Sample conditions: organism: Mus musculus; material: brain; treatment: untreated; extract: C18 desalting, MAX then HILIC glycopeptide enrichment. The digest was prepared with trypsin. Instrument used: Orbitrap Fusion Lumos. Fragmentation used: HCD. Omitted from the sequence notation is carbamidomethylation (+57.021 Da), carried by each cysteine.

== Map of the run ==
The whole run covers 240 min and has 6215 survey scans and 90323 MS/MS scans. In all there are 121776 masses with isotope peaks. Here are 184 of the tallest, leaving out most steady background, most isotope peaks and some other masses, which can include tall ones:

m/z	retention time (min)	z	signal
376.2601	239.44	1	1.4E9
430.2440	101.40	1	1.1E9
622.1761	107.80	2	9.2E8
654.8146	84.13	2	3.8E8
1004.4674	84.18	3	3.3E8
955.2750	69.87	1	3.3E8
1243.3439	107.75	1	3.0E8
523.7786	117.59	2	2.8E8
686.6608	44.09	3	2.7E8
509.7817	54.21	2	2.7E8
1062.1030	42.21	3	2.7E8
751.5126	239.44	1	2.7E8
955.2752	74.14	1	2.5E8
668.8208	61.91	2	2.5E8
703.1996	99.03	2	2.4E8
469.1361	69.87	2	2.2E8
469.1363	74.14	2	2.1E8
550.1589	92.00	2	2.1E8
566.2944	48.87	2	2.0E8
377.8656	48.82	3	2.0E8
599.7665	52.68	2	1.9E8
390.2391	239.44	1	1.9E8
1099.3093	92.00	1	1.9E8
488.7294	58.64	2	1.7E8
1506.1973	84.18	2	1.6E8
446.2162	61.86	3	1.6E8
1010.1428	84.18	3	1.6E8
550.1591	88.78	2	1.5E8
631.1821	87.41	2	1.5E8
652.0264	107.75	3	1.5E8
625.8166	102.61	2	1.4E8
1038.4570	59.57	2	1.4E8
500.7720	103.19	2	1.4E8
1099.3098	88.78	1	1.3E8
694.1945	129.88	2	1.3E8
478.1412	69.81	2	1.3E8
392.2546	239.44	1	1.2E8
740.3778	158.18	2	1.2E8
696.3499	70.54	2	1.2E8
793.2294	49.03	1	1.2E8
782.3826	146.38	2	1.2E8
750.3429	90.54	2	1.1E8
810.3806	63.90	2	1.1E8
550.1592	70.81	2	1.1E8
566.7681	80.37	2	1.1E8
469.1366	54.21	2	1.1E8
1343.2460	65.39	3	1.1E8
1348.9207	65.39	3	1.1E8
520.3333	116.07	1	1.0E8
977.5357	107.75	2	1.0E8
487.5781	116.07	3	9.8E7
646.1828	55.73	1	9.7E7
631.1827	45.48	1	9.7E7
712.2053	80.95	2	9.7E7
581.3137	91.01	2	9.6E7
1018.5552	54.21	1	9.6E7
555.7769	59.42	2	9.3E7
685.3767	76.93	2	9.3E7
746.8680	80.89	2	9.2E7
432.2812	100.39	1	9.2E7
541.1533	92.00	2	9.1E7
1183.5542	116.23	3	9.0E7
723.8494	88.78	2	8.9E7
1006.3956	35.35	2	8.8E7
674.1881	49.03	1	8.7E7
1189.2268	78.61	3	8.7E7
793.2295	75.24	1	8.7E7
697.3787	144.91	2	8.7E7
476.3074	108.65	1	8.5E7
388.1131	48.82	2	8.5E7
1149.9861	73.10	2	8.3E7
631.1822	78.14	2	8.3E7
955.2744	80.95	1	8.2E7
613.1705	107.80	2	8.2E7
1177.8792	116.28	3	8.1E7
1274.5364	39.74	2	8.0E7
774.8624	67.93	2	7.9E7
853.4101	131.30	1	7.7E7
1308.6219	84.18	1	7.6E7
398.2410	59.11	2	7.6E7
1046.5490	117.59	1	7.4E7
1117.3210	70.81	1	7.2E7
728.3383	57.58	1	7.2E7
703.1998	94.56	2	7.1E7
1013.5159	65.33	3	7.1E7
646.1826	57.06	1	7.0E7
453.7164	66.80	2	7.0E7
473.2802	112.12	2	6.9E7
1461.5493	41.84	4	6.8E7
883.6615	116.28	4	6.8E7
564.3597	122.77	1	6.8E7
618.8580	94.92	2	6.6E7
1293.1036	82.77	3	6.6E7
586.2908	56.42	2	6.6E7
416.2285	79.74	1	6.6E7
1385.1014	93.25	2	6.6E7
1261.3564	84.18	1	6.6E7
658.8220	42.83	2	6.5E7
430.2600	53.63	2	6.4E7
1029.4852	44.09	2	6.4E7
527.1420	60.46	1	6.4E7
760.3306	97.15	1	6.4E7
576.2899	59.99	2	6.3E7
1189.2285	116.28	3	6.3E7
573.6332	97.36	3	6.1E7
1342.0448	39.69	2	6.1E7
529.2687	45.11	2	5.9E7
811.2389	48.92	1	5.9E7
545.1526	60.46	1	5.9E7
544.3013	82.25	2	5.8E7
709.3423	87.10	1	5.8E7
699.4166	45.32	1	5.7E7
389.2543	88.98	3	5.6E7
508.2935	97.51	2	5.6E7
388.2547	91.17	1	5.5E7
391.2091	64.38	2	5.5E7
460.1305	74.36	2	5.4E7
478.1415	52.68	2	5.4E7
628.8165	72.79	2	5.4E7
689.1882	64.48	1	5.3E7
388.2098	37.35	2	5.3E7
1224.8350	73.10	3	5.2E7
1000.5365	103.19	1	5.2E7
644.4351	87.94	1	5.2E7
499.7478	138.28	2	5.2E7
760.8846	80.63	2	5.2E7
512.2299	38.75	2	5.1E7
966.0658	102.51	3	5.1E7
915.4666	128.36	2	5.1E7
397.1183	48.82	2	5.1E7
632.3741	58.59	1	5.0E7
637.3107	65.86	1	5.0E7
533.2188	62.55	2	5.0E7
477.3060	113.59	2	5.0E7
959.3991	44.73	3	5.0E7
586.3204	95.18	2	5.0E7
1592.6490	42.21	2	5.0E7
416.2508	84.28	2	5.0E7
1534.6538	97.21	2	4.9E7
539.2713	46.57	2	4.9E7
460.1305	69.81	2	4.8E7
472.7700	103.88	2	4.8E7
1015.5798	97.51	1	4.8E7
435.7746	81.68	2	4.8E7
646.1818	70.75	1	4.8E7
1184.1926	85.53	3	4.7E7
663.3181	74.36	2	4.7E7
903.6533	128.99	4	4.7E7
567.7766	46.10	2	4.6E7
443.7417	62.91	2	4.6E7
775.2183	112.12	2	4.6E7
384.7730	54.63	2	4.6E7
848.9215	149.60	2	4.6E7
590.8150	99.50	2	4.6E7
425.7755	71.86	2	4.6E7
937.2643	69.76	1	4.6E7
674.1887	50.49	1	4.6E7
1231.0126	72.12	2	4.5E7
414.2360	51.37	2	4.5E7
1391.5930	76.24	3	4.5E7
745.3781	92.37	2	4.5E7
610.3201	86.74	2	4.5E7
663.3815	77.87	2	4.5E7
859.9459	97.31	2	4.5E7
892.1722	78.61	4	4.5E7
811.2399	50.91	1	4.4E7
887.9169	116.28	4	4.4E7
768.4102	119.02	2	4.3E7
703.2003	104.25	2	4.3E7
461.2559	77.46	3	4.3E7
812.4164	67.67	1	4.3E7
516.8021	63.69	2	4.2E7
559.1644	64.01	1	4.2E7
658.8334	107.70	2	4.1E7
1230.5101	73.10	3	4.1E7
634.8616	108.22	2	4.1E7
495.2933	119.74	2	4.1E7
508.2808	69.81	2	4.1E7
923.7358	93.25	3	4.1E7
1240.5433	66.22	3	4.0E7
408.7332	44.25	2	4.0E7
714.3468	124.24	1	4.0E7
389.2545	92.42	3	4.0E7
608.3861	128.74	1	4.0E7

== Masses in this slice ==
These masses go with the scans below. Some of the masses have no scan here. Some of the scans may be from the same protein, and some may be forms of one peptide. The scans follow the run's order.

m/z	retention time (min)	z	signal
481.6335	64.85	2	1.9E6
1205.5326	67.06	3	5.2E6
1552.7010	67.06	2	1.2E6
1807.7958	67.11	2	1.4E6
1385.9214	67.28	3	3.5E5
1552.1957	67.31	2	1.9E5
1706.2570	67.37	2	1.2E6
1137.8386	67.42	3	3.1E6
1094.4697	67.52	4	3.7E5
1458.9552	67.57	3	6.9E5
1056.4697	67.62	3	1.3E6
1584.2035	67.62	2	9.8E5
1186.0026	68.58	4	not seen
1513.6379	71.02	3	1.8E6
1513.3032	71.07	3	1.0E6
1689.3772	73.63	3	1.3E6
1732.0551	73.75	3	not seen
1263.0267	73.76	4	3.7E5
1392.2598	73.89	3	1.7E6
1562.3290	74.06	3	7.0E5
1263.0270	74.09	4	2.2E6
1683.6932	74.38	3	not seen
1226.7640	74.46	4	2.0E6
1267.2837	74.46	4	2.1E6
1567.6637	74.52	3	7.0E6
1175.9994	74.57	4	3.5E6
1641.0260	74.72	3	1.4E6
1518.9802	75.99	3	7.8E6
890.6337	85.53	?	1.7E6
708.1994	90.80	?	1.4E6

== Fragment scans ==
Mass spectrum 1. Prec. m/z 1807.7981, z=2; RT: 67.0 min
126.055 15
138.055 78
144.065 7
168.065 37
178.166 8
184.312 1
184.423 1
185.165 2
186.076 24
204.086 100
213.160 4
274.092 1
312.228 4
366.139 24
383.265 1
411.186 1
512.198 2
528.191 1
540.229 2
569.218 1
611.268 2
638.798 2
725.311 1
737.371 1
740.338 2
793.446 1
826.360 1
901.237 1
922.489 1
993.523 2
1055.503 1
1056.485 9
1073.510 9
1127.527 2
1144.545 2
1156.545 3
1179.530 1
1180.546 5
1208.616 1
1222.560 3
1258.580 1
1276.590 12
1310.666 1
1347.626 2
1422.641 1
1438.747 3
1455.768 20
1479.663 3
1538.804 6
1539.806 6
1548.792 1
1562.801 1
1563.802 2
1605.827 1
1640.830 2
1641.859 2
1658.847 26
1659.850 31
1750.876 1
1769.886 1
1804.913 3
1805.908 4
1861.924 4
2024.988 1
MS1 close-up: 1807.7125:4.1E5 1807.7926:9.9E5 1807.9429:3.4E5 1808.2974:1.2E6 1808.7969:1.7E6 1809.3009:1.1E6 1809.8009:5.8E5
Fragment assignments: 138.055 ox HexNAc fragment, 144.065 ox HexNAc fragment, 168.065 ox HexNAc-2H2O, 185.165 a2+, 186.076 ox HexNAc-H2O, 204.086 ox HexNAc, 213.160 b2+, 312.228 b3+, 366.139 ox HexHexNAc, 383.265 b4+, 411.186 int. PPSE, 512.198 ox HexHexNAcFuc, 528.191 ox Hex2HexNAc, 540.229 int. PPSEE, 611.268 int. PPSEEA, 793.446 b8+, 922.489 b9+, 993.523 b10+, 1055.503 y10-H2O+, 1056.485 y10-NH3+, 1073.510 y10+, 1127.527 y11-NH3+, 1144.545 y11+, 1208.616 b12+, 1455.768 Y0+, 1658.847 Y1+, 1659.850 Y1+ iso1, 1804.913 Y1+Fuc+, 1805.908 Y1+Fuc+ iso1, 1861.924 Y2+
Candidates:
1. VLVAPPSEEANTTK, glycosylated (about 2159 Da of glycan, composition uncertain) (90%)

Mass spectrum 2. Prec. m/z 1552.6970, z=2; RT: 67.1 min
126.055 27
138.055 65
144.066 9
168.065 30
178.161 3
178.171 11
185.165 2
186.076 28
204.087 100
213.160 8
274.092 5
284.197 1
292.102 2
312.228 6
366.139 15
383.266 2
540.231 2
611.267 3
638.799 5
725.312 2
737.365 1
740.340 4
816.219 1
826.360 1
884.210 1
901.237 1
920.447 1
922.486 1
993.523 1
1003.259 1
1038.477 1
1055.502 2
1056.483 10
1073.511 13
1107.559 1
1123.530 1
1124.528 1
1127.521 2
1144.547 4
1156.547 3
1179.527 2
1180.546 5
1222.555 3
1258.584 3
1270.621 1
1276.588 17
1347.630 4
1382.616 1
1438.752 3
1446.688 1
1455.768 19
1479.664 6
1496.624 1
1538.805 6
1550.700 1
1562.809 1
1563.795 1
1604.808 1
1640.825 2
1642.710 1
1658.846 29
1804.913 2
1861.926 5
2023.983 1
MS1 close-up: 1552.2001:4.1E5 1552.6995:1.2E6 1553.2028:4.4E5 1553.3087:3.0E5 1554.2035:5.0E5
Fragment assignments: 138.055 ox HexNAc fragment, 144.066 ox HexNAc fragment, 168.065 ox HexNAc-2H2O, 185.165 a2+, 186.076 ox HexNAc-H2O, 204.087 ox HexNAc, 213.160 b2+, 284.197 int. LVA, 312.228 b3+, 366.139 ox HexHexNAc, 383.266 b4+, 540.231 int. PPSEE, 611.267 int. PPSEEA, 922.486 b9+, 993.523 b10+, 1055.502 y10-H2O+, 1056.483 y10-NH3+, 1073.511 y10+, 1107.559 b11+, 1127.521 y11-NH3+, 1144.547 y11+, 1455.768 Y0+, 1658.846 Y1+, 1804.913 Y1+Fuc+, 1861.926 Y2+, 2023.983 Y3+
Candidates:
1. VLVAPPSEEANTTK carrying about 1648 Da of N-glycan of unsettled composition, taking the precursor as the M+1 isotope peak (90%)

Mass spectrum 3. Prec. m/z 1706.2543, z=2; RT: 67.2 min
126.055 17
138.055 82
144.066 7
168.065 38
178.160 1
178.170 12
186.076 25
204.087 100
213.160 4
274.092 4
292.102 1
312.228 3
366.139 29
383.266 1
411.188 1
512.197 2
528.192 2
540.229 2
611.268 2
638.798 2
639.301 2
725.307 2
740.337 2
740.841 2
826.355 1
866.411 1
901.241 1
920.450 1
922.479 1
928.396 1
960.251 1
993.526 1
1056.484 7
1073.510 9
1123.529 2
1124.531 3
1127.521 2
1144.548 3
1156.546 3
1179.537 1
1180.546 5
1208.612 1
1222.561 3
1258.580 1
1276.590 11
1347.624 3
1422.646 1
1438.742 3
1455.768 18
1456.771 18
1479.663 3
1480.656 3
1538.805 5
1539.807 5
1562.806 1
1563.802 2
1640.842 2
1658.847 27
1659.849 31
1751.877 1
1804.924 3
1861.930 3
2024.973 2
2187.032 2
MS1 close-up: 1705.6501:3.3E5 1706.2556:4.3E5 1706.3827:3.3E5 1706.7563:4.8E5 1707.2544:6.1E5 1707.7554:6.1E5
Fragment assignments: 138.055 ox HexNAc fragment, 144.066 ox HexNAc fragment, 168.065 ox HexNAc-2H2O, 186.076 ox HexNAc-H2O, 204.087 ox HexNAc, 213.160 b2+, 312.228 b3+, 366.139 ox HexHexNAc, 383.266 b4+, 411.188 int. PPSE, 512.197 ox HexHexNAcFuc, 528.192 ox Hex2HexNAc, 540.229 int. PPSEE, 611.268 int. PPSEEA, 993.526 b10+, 1056.484 y10-NH3+, 1073.510 y10+, 1127.521 y11-NH3+, 1144.548 y11+, 1208.612 b12+, 1455.768 Y0+, 1456.771 Y0+ iso1, 1658.847 Y1+, 1659.849 Y1+ iso1, 1861.930 Y2+
Candidates:
1. VLVAPPSEEANTTK plus an N-glycan near 1956 Da; its composition is open (90%)

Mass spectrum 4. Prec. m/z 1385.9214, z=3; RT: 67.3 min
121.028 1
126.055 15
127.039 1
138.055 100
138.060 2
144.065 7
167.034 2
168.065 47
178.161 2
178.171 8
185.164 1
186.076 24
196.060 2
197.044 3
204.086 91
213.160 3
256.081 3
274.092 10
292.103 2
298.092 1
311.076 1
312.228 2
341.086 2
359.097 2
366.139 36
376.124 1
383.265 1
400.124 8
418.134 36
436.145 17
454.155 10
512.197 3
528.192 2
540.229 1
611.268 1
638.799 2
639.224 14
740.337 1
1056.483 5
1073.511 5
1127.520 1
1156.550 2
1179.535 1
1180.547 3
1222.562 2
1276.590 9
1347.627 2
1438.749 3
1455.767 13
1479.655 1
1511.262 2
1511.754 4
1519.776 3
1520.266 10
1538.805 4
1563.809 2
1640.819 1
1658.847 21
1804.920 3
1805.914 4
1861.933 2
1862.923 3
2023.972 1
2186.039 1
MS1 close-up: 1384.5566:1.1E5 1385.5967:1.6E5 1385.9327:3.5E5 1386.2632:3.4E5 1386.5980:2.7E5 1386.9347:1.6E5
Fragment assignments: 138.055 ox HexNAc fragment, 144.065 ox HexNAc fragment, 168.065 ox HexNAc-2H2O, 185.164 a2+, 186.076 ox HexNAc-H2O, 204.086 ox HexNAc, 213.160 b2+, 274.092 ox NeuAc-H2O, 292.103 ox NeuAc, 312.228 b3+, 366.139 ox HexHexNAc, 383.265 b4+, 512.197 ox HexHexNAcFuc, 528.192 ox Hex2HexNAc, 540.229 int. PPSEE, 611.268 int. PPSEEA, 1056.483 y10-NH3+, 1073.511 y10+, 1127.520 y11-NH3+, 1455.767 Y0+, 1658.847 Y1+, 1804.920 Y1+Fuc+, 1805.914 Y1+Fuc+ iso1, 1861.933 Y2+, 1862.923 Y2+ iso1, 2023.972 Y3+, 2186.039 Y4+
Candidates:
1. VLVAPPSEEANTTK carrying about 2700 Da of N-glycan of unsettled composition (90%)

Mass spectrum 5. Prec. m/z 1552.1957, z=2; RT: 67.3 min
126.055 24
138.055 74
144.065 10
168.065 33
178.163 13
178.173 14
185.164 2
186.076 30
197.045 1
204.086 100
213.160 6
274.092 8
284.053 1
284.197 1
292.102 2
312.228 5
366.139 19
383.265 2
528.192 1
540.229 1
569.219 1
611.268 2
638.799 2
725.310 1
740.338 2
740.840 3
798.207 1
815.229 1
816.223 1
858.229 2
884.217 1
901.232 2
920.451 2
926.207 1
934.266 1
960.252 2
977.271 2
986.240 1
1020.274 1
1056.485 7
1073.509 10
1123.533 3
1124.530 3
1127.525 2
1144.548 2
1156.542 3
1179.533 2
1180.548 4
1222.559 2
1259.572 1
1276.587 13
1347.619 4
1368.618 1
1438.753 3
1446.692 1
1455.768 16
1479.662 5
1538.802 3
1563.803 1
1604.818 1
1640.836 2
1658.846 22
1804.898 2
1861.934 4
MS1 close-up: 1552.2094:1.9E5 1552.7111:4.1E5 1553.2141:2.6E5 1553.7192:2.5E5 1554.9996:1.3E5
Fragment assignments: 138.055 ox HexNAc fragment, 144.065 ox HexNAc fragment, 168.065 ox HexNAc-2H2O, 185.164 a2+, 186.076 ox HexNAc-H2O, 204.086 ox HexNAc, 213.160 b2+, 284.197 int. LVA, 312.228 b3+, 366.139 ox HexHexNAc, 383.265 b4+, 528.192 ox Hex2HexNAc, 540.229 int. PPSEE, 611.268 int. PPSEEA, 1056.485 y10-NH3+, 1073.509 y10+, 1127.525 y11-NH3+, 1144.548 y11+, 1455.768 Y0+, 1658.846 Y1+, 1804.898 Y1+Fuc+, 1861.934 Y2+
Candidates:
1. VLVAPPSEEANTTK with an N-glycan of about 1648 Da, composition not settled (90%)

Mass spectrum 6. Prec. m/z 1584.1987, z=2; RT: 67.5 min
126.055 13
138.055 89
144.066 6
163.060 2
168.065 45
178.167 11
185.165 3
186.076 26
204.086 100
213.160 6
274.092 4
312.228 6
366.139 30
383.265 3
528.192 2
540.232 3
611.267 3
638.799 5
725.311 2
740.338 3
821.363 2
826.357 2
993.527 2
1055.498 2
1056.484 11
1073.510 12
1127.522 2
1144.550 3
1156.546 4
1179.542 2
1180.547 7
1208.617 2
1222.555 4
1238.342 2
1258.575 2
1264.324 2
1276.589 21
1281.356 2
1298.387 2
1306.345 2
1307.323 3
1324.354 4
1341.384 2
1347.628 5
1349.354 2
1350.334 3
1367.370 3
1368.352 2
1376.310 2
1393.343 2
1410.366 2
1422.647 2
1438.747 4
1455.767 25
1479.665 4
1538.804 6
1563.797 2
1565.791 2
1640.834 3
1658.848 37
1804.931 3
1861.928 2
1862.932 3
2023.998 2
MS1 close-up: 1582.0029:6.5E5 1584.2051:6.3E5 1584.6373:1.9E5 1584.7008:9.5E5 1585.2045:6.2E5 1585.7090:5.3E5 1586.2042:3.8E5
Fragment assignments: 138.055 ox HexNAc fragment, 144.066 ox HexNAc fragment, 168.065 ox HexNAc-2H2O, 185.165 a2+, 186.076 ox HexNAc-H2O, 204.086 ox HexNAc, 213.160 b2+, 312.228 b3+, 366.139 ox HexHexNAc, 383.265 b4+, 528.192 ox Hex2HexNAc, 540.232 int. PPSEE, 611.267 int. PPSEEA, 993.527 b10+, 1055.498 y10-H2O+, 1056.484 y10-NH3+, 1073.510 y10+, 1127.522 y11-NH3+, 1144.550 y11+, 1208.617 b12+, 1455.767 Y0+, 1658.848 Y1+, 1861.928 Y2+, 1862.932 Y2+ iso1
Candidates:
1. VLVAPPSEEANTTK carrying about 1712 Da of N-glycan of unsettled composition (90%)

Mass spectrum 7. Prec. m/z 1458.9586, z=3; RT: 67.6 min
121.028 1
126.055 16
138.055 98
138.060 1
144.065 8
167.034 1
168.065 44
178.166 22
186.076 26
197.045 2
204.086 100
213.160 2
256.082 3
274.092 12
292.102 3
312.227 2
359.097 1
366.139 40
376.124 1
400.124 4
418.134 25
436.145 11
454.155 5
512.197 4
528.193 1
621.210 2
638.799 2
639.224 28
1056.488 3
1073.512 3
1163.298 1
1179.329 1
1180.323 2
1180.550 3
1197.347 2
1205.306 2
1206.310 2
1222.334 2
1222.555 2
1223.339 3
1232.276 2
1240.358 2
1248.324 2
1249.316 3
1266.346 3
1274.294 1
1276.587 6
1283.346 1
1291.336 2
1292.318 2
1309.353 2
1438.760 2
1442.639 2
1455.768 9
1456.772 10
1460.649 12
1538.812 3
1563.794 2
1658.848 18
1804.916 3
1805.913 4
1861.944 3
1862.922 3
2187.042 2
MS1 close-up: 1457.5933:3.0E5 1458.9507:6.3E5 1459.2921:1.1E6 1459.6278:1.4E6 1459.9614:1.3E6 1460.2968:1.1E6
Fragment assignments: 138.055 ox HexNAc fragment, 144.065 ox HexNAc fragment, 168.065 ox HexNAc-2H2O, 186.076 ox HexNAc-H2O, 204.086 ox HexNAc, 213.160 b2+, 274.092 ox NeuAc-H2O, 292.102 ox NeuAc, 312.227 b3+, 366.139 ox HexHexNAc, 512.197 ox HexHexNAcFuc, 528.193 ox Hex2HexNAc, 1056.488 y10-NH3+, 1073.512 y10+, 1455.768 Y0+, 1456.772 Y0+ iso1, 1658.848 Y1+, 1804.916 Y1+Fuc+, 1805.913 Y1+Fuc+ iso1, 1861.944 Y2+
Candidates:
1. VLVAPPSEEANTTK plus an N-glycan near 2919 Da; its composition is open (90%)

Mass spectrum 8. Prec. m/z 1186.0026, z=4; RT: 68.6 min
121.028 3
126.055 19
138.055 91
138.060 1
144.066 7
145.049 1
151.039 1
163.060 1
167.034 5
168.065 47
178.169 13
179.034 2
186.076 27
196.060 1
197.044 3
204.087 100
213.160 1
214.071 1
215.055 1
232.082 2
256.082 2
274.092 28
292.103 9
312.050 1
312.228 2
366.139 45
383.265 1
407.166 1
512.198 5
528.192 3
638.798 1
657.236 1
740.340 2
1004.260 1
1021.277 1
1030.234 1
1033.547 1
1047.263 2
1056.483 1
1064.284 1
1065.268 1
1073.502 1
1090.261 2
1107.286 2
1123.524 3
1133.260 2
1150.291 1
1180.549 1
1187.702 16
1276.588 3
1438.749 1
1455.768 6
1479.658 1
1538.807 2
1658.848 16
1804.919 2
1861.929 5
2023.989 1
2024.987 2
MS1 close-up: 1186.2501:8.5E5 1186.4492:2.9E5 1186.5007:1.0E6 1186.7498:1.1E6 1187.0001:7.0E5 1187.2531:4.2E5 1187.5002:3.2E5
Fragment assignments: 138.055 ox HexNAc fragment, 144.066 ox HexNAc fragment, 168.065 ox HexNAc-2H2O, 186.076 ox HexNAc-H2O, 204.087 ox HexNAc, 213.160 b2+, 274.092 ox NeuAc-H2O, 292.103 ox NeuAc, 312.228 b3+, 366.139 ox HexHexNAc, 383.265 b4+, 512.198 ox HexHexNAcFuc, 528.192 ox Hex2HexNAc, 657.236 ox HexHexNAcNeuAc, 1056.483 y10-NH3+, 1073.502 y10+, 1455.768 Y0+, 1658.848 Y1+, 1804.919 Y1+Fuc+, 1861.929 Y2+, 2023.989 Y3+, 2024.987 Y3+ iso1
Candidates:
1. VLVAPPSEEANTTK carrying about 3285 Da of N-glycan of unsettled composition (90%)

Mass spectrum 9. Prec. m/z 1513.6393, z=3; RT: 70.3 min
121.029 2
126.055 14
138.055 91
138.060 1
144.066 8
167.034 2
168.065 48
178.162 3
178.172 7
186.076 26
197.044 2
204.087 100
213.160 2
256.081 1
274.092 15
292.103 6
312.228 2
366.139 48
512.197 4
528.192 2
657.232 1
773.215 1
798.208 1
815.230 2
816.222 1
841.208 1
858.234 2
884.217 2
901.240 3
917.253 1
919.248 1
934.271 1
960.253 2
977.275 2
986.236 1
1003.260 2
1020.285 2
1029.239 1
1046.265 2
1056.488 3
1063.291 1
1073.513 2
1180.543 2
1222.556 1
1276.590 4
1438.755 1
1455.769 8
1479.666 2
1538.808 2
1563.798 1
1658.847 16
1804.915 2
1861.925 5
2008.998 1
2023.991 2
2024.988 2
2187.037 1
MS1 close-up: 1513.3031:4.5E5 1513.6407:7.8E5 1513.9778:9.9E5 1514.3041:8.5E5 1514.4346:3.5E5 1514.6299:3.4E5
Fragment assignments: 138.055 ox HexNAc fragment, 144.066 ox HexNAc fragment, 168.065 ox HexNAc-2H2O, 186.076 ox HexNAc-H2O, 204.087 ox HexNAc, 213.160 b2+, 274.092 ox NeuAc-H2O, 292.103 ox NeuAc, 312.228 b3+, 366.139 ox HexHexNAc, 512.197 ox HexHexNAcFuc, 528.192 ox Hex2HexNAc, 657.232 ox HexHexNAcNeuAc, 1056.488 y10-NH3+, 1073.513 y10+, 1455.769 Y0+, 1658.847 Y1+, 1804.915 Y1+Fuc+, 1861.925 Y2+, 2023.991 Y3+, 2024.988 Y3+ iso1
Candidates:
1. VLVAPPSEEANTTK plus an N-glycan near 3082 Da; its composition is open, taking the precursor as the M+1 isotope peak (90%)

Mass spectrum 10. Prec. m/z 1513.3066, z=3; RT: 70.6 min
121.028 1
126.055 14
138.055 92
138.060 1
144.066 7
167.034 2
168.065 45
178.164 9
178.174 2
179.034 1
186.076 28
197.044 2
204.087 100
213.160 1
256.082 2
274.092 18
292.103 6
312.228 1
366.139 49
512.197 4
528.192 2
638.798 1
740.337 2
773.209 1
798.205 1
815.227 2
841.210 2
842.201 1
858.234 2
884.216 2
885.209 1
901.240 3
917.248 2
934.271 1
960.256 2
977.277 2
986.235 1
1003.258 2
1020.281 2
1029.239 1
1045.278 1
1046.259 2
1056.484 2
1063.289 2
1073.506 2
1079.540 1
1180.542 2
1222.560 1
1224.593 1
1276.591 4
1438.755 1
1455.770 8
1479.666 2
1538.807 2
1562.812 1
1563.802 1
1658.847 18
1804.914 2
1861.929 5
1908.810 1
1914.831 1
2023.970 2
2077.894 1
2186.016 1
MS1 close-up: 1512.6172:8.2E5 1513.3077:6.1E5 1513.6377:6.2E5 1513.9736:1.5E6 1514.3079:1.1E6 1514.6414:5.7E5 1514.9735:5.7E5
Fragment assignments: 138.055 ox HexNAc fragment, 144.066 ox HexNAc fragment, 168.065 ox HexNAc-2H2O, 186.076 ox HexNAc-H2O, 204.087 ox HexNAc, 213.160 b2+, 274.092 ox NeuAc-H2O, 292.103 ox NeuAc, 312.228 b3+, 366.139 ox HexHexNAc, 512.197 ox HexHexNAcFuc, 528.192 ox Hex2HexNAc, 1056.484 y10-NH3+, 1073.506 y10+, 1455.770 Y0+, 1658.847 Y1+, 1804.914 Y1+Fuc+, 1861.929 Y2+, 2023.970 Y3+, 2186.016 Y4+
Candidates:
1. VLVAPPSEEANTTK carrying about 3082 Da of N-glycan of unsettled composition (90%)

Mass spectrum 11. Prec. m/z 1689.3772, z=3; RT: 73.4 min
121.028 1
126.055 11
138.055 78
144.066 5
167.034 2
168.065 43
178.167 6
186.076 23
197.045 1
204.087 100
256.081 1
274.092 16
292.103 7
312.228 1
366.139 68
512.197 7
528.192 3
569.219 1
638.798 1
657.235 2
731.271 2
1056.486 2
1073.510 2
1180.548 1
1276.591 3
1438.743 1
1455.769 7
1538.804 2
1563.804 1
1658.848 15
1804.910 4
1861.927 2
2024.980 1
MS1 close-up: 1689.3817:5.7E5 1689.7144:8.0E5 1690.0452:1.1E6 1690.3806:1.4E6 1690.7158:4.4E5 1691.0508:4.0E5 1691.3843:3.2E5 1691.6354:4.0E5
Fragment assignments: none
Candidates: no peptide assigned

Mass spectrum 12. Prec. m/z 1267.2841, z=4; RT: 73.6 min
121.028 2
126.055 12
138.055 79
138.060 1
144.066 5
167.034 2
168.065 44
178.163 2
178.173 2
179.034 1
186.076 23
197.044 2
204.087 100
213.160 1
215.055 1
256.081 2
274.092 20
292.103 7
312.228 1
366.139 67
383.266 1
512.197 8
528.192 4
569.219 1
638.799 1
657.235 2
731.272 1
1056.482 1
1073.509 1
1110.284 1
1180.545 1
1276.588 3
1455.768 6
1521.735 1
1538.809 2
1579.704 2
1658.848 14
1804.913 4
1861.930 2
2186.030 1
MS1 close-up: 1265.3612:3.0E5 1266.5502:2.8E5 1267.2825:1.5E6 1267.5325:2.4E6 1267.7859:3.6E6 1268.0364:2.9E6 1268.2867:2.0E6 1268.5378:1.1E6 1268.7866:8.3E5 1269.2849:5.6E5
Fragment assignments: 138.055 ox HexNAc fragment, 144.066 ox HexNAc fragment, 168.065 ox HexNAc-2H2O, 186.076 ox HexNAc-H2O, 204.087 ox HexNAc, 213.160 b2+, 274.092 ox NeuAc-H2O, 292.103 ox NeuAc, 312.228 b3+, 366.139 ox HexHexNAc, 383.266 b4+, 512.197 ox HexHexNAcFuc, 528.192 ox Hex2HexNAc, 657.235 ox HexHexNAcNeuAc, 1056.482 y10-NH3+, 1073.509 y10+, 1455.768 Y0+, 1658.848 Y1+, 1804.913 Y1+Fuc+, 1861.930 Y2+, 2186.030 Y4+
Candidates:
1. VLVAPPSEEANTTK plus an N-glycan near 3609 Da; its composition is open, taking the precursor as the M+1 isotope peak (90%)

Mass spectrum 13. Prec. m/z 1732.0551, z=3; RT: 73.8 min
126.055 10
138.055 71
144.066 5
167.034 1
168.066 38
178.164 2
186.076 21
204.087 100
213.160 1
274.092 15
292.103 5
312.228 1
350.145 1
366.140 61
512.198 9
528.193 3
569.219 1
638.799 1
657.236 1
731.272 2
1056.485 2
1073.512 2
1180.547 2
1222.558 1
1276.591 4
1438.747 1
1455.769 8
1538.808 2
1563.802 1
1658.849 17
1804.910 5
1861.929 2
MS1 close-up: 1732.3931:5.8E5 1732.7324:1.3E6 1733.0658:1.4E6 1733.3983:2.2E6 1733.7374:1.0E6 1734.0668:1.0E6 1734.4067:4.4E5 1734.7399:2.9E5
Fragment assignments: 138.055 ox HexNAc fragment, 144.066 ox HexNAc fragment, 168.066 ox HexNAc-2H2O, 186.076 ox HexNAc-H2O, 204.087 ox HexNAc, 213.160 b2+, 274.092 ox NeuAc-H2O, 292.103 ox NeuAc, 312.228 b3+, 366.140 ox HexHexNAc, 512.198 ox HexHexNAcFuc, 528.193 ox Hex2HexNAc, 657.236 ox HexHexNAcNeuAc, 1056.485 y10-NH3+, 1073.512 y10+, 1455.769 Y0+, 1658.849 Y1+, 1804.910 Y1+Fuc+, 1861.929 Y2+
Candidates:
1. VLVAPPSEEANTTK, glycosylated (about 3738 Da of glycan, composition uncertain) (90%)

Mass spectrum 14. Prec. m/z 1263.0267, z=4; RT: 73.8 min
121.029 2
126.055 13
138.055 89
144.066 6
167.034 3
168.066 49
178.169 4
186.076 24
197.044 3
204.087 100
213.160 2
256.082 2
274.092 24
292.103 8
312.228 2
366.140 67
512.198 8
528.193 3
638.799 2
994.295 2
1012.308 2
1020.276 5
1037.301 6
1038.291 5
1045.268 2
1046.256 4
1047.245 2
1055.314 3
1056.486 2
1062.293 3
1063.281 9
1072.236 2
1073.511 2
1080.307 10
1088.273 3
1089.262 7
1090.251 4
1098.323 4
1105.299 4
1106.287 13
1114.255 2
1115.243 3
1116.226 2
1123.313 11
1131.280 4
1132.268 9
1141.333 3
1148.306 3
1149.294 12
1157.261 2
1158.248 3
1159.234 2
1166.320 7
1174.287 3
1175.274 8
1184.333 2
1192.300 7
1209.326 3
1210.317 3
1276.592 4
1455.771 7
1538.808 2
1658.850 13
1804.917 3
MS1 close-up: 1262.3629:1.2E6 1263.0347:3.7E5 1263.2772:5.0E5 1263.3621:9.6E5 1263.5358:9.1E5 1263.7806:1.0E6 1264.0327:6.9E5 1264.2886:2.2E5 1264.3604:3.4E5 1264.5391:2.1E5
Fragment assignments: 138.055 ox HexNAc fragment, 144.066 ox HexNAc fragment, 168.066 ox HexNAc-2H2O, 186.076 ox HexNAc-H2O, 204.087 ox HexNAc, 213.160 b2+, 274.092 ox NeuAc-H2O, 292.103 ox NeuAc, 312.228 b3+, 366.140 ox HexHexNAc, 512.198 ox HexHexNAcFuc, 528.193 ox Hex2HexNAc, 1056.486 y10-NH3+, 1073.511 y10+, 1455.771 Y0+, 1658.850 Y1+, 1804.917 Y1+Fuc+
Candidates:
1. VLVAPPSEEANTTK carrying about 3592 Da of N-glycan of unsettled composition, taking the precursor as the M+1 isotope peak (90%)

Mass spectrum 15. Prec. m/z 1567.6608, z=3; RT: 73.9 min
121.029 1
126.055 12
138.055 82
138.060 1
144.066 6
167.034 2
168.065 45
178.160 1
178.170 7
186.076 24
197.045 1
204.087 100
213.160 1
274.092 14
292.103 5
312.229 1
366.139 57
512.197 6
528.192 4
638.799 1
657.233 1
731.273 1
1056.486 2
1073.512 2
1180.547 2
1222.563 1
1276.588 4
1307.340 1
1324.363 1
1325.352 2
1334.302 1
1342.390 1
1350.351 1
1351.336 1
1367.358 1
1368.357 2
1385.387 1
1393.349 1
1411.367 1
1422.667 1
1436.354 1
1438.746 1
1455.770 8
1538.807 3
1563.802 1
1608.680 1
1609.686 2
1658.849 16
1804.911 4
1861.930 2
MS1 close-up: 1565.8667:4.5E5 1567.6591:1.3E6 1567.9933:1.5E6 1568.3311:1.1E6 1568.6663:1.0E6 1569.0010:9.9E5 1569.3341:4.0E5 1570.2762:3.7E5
Fragment assignments: 138.055 ox HexNAc fragment, 144.066 ox HexNAc fragment, 168.065 ox HexNAc-2H2O, 186.076 ox HexNAc-H2O, 204.087 ox HexNAc, 213.160 b2+, 274.092 ox NeuAc-H2O, 292.103 ox NeuAc, 312.229 b3+, 366.139 ox HexHexNAc, 512.197 ox HexHexNAcFuc, 528.192 ox Hex2HexNAc, 657.233 ox HexHexNAcNeuAc, 1056.486 y10-NH3+, 1073.512 y10+, 1455.770 Y0+, 1658.849 Y1+, 1804.911 Y1+Fuc+, 1861.930 Y2+
Candidates:
1. VLVAPPSEEANTTK, glycosylated (about 3244 Da of glycan, composition uncertain), taking the precursor as the M+1 isotope peak (90%)

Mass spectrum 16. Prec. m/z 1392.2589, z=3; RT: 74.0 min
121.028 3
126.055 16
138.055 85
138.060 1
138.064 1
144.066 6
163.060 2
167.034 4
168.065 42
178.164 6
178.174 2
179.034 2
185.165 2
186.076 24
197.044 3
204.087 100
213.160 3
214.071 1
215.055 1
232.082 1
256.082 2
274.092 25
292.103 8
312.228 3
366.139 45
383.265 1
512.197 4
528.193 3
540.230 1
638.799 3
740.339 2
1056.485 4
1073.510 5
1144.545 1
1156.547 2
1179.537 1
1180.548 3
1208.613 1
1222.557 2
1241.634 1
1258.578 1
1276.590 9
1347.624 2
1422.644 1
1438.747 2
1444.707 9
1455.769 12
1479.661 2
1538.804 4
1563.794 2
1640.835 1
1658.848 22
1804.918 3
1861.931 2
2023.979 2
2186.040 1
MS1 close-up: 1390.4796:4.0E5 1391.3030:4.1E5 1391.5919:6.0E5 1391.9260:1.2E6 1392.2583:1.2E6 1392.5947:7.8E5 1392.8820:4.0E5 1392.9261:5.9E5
Fragment assignments: 138.055 ox HexNAc fragment, 144.066 ox HexNAc fragment, 168.065 ox HexNAc-2H2O, 185.165 a2+, 186.076 ox HexNAc-H2O, 204.087 ox HexNAc, 213.160 b2+, 312.228 b3+, 366.139 ox HexHexNAc, 383.265 b4+, 528.193 ox Hex2HexNAc, 540.230 int. PPSEE, 1056.485 y10-NH3+, 1073.510 y10+, 1144.545 y11+, 1208.613 b12+, 1455.769 Y0+, 1658.848 Y1+, 1861.931 Y2+, 2023.979 Y3+, 2186.040 Y4+
Candidates:
1. VLVAPPSEEANTTK carrying about 2718 Da of N-glycan of unsettled composition, taking the precursor as the M+1 isotope peak (90%)

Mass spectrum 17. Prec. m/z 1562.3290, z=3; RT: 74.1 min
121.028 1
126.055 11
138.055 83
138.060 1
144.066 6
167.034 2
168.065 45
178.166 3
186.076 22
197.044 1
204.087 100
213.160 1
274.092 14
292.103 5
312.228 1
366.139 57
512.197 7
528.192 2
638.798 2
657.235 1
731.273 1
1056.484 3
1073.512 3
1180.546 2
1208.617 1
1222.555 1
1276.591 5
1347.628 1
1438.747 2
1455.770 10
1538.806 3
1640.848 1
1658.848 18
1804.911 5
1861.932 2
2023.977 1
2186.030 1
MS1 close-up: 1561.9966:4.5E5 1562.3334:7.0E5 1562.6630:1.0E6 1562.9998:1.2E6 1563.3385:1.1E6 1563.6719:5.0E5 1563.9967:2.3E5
Fragment assignments: 138.055 ox HexNAc fragment, 144.066 ox HexNAc fragment, 168.065 ox HexNAc-2H2O, 186.076 ox HexNAc-H2O, 204.087 ox HexNAc, 213.160 b2+, 274.092 ox NeuAc-H2O, 292.103 ox NeuAc, 312.228 b3+, 366.139 ox HexHexNAc, 512.197 ox HexHexNAcFuc, 528.192 ox Hex2HexNAc, 657.235 ox HexHexNAcNeuAc, 1056.484 y10-NH3+, 1073.512 y10+, 1208.617 b12+, 1455.770 Y0+, 1658.848 Y1+, 1804.911 Y1+Fuc+, 1861.932 Y2+, 2023.977 Y3+, 2186.030 Y4+
Candidates:
1. VLVAPPSEEANTTK plus an N-glycan near 3227 Da; its composition is open, taking the precursor as the M+2 isotope peak (90%)

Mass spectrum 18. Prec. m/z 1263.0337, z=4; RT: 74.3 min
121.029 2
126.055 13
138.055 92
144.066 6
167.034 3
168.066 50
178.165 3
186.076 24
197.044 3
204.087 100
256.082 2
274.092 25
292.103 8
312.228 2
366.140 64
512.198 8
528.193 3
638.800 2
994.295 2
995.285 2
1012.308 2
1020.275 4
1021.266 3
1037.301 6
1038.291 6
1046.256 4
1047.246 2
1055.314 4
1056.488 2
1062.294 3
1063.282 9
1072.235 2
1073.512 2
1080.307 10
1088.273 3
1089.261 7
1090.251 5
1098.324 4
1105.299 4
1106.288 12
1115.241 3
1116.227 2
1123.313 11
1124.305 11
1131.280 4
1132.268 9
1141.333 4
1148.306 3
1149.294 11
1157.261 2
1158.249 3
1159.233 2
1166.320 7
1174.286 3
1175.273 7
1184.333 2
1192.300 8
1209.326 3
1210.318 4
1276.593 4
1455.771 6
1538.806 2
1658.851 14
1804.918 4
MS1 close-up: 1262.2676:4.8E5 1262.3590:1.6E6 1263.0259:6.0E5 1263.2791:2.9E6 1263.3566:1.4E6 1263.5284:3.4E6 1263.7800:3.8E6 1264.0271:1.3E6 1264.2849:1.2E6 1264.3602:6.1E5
Fragment assignments: none
Candidates: not identified

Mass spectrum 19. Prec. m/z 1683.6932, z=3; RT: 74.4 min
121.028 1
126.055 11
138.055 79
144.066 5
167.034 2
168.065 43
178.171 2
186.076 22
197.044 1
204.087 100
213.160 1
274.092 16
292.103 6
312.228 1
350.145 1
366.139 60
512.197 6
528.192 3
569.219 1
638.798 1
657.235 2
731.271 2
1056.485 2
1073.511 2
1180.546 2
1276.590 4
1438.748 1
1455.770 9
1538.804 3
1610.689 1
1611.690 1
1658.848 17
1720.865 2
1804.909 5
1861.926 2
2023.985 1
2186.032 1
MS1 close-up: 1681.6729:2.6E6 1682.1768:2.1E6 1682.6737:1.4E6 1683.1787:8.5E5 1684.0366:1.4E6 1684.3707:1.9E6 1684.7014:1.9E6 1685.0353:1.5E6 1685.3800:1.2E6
Fragment assignments: 138.055 ox HexNAc fragment, 144.066 ox HexNAc fragment, 168.065 ox HexNAc-2H2O, 186.076 ox HexNAc-H2O, 204.087 ox HexNAc, 213.160 b2+, 274.092 ox NeuAc-H2O, 292.103 ox NeuAc, 312.228 b3+, 366.139 ox HexHexNAc, 512.197 ox HexHexNAcFuc, 528.192 ox Hex2HexNAc, 657.235 ox HexHexNAcNeuAc, 1056.485 y10-NH3+, 1073.511 y10+, 1455.770 Y0+, 1658.848 Y1+, 1804.909 Y1+Fuc+, 1861.926 Y2+, 2023.985 Y3+, 2186.032 Y4+
Candidates:
1. VLVAPPSEEANTTK, glycosylated (about 3592 Da of glycan, composition uncertain), taking the precursor as the M+1 isotope peak (90%)

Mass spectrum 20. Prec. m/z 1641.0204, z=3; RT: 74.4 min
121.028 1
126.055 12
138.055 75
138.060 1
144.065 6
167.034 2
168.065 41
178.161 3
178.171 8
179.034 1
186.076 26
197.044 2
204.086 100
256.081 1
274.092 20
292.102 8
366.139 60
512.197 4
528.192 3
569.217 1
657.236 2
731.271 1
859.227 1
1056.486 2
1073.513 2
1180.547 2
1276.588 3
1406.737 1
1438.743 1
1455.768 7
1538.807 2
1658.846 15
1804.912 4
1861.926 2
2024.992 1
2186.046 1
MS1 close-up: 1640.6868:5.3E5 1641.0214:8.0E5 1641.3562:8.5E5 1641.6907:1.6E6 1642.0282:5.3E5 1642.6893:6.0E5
Fragment assignments: none
Candidates: not identified

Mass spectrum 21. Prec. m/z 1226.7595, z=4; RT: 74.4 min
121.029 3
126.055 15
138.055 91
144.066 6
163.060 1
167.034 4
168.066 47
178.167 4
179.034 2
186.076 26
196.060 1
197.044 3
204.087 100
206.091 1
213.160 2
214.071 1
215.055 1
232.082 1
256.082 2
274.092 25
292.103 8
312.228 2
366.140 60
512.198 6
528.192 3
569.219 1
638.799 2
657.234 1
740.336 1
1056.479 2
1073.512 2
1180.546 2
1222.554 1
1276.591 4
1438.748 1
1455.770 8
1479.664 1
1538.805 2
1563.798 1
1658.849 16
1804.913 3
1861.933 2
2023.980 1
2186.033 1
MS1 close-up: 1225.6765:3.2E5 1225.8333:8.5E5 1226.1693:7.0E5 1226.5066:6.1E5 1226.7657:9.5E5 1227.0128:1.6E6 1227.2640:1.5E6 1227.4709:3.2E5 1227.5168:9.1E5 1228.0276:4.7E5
Fragment assignments: 138.055 ox HexNAc fragment, 144.066 ox HexNAc fragment, 168.066 ox HexNAc-2H2O, 186.076 ox HexNAc-H2O, 204.087 ox HexNAc, 213.160 b2+, 274.092 ox NeuAc-H2O, 292.103 ox NeuAc, 312.228 b3+, 366.140 ox HexHexNAc, 512.198 ox HexHexNAcFuc, 528.192 ox Hex2HexNAc, 657.234 ox HexHexNAcNeuAc, 1056.479 y10-NH3+, 1073.512 y10+, 1455.770 Y0+, 1658.849 Y1+, 1804.913 Y1+Fuc+, 1861.933 Y2+, 2023.980 Y3+, 2186.033 Y4+
Candidates:
1. VLVAPPSEEANTTK carrying about 3447 Da of N-glycan of unsettled composition, taking the precursor as the M+1 isotope peak (90%)

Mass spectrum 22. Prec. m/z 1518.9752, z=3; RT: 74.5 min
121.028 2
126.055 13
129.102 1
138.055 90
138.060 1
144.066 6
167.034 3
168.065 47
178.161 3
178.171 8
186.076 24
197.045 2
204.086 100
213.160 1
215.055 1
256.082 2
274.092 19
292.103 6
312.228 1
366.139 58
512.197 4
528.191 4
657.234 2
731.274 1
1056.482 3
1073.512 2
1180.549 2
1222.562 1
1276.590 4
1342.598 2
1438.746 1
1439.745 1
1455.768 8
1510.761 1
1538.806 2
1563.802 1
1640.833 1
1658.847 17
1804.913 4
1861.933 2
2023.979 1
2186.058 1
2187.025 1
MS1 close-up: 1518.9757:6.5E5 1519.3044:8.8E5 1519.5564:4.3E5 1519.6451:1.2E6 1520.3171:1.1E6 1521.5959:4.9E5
Fragment assignments: 129.102 y1-H2O+, 138.055 ox HexNAc fragment, 144.066 ox HexNAc fragment, 168.065 ox HexNAc-2H2O, 186.076 ox HexNAc-H2O, 204.086 ox HexNAc, 213.160 b2+, 274.092 ox NeuAc-H2O, 292.103 ox NeuAc, 312.228 b3+, 366.139 ox HexHexNAc, 512.197 ox HexHexNAcFuc, 528.191 ox Hex2HexNAc, 657.234 ox HexHexNAcNeuAc, 1056.482 y10-NH3+, 1073.512 y10+, 1455.768 Y0+, 1658.847 Y1+, 1804.913 Y1+Fuc+, 1861.933 Y2+, 2023.979 Y3+, 2186.058 Y4+
Candidates:
1. VLVAPPSEEANTTK carrying about 3098 Da of N-glycan of unsettled composition, taking the precursor as the M+1 isotope peak (90%)

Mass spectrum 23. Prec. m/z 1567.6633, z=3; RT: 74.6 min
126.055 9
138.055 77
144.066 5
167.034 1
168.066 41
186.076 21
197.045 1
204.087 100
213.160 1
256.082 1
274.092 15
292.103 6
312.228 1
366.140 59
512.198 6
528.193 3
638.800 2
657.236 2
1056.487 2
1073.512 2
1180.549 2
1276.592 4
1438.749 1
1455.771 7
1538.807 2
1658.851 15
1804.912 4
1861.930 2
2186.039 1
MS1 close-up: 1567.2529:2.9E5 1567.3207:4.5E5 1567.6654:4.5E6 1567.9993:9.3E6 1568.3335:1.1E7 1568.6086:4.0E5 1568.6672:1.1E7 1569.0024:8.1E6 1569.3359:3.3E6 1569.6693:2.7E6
Fragment assignments: 138.055 ox HexNAc fragment, 144.066 ox HexNAc fragment, 168.066 ox HexNAc-2H2O, 186.076 ox HexNAc-H2O, 204.087 ox HexNAc, 213.160 b2+, 274.092 ox NeuAc-H2O, 292.103 ox NeuAc, 312.228 b3+, 366.140 ox HexHexNAc, 512.198 ox HexHexNAcFuc, 528.193 ox Hex2HexNAc, 657.236 ox HexHexNAcNeuAc, 1056.487 y10-NH3+, 1073.512 y10+, 1455.771 Y0+, 1658.851 Y1+, 1804.912 Y1+Fuc+, 1861.930 Y2+, 2186.039 Y4+
Candidates:
1. VLVAPPSEEANTTK, glycosylated (about 3244 Da of glycan, composition uncertain), taking the precursor as the M+1 isotope peak (90%)

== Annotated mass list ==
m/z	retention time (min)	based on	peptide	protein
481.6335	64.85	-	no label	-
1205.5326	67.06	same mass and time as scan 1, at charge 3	VLVAPPSEEANTTK, glycosylated (about 2159 Da of glycan, composition uncertain)	Slc1a2
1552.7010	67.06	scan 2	VLVAPPSEEANTTK carrying about 1648 Da of N-glycan of unsettled composition, taking the precursor as the M+1 isotope peak	Slc1a2
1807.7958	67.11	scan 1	VLVAPPSEEANTTK carrying about 2159 Da of N-glycan of unsettled composition	Slc1a2
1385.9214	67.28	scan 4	VLVAPPSEEANTTK with an N-glycan of about 2700 Da, composition not settled	Slc1a2
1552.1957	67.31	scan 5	VLVAPPSEEANTTK with an N-glycan of about 1648 Da, composition not settled	Slc1a2
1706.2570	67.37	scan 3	VLVAPPSEEANTTK carrying about 1956 Da of N-glycan of unsettled composition	Slc1a2
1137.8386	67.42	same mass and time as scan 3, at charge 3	VLVAPPSEEANTTK, glycosylated (about 1956 Da of glycan, composition uncertain)	Slc1a2
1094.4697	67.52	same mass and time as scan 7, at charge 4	VLVAPPSEEANTTK, glycosylated (about 2919 Da of glycan, composition uncertain)	Slc1a2
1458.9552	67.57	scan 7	VLVAPPSEEANTTK, glycosylated (about 2919 Da of glycan, composition uncertain)	Slc1a2
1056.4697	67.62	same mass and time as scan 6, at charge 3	VLVAPPSEEANTTK carrying about 1712 Da of N-glycan of unsettled composition	Slc1a2
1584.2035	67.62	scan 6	VLVAPPSEEANTTK, glycosylated (about 1712 Da of glycan, composition uncertain)	Slc1a2
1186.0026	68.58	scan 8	VLVAPPSEEANTTK carrying about 3285 Da of N-glycan of unsettled composition	Slc1a2
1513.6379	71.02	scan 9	VLVAPPSEEANTTK with an N-glycan of about 3082 Da, composition not settled, taking the precursor as the M+1 isotope peak	Slc1a2
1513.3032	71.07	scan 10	VLVAPPSEEANTTK, glycosylated (about 3082 Da of glycan, composition uncertain)	Slc1a2
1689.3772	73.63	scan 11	no label	-
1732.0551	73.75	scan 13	VLVAPPSEEANTTK, glycosylated (about 3738 Da of glycan, composition uncertain)	Slc1a2
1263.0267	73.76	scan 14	VLVAPPSEEANTTK carrying about 3592 Da of N-glycan of unsettled composition, taking the precursor as the M+1 isotope peak	Slc1a2
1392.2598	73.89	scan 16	VLVAPPSEEANTTK carrying about 2718 Da of N-glycan of unsettled composition, taking the precursor as the M+1 isotope peak	Slc1a2
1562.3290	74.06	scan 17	VLVAPPSEEANTTK carrying about 3227 Da of N-glycan of unsettled composition, taking the precursor as the M+2 isotope peak	Slc1a2
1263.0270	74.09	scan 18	no label	-
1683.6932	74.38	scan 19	VLVAPPSEEANTTK plus an N-glycan near 3592 Da; its composition is open, taking the precursor as the M+1 isotope peak	Slc1a2
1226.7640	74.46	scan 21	VLVAPPSEEANTTK, glycosylated (about 3447 Da of glycan, composition uncertain), taking the precursor as the M+1 isotope peak	Slc1a2
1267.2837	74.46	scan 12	VLVAPPSEEANTTK plus an N-glycan near 3609 Da; its composition is open, taking the precursor as the M+1 isotope peak	Slc1a2
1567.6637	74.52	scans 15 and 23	VLVAPPSEEANTTK plus an N-glycan near 3244 Da; its composition is open, taking the precursor as the M+1 isotope peak	Slc1a2
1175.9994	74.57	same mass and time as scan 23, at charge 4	VLVAPPSEEANTTK plus an N-glycan near 3244 Da; its composition is open, taking the precursor as the M+1 isotope peak	Slc1a2
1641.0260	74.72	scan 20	no label	-
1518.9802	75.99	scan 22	VLVAPPSEEANTTK plus an N-glycan near 3098 Da; its composition is open, taking the precursor as the M+1 isotope peak	Slc1a2
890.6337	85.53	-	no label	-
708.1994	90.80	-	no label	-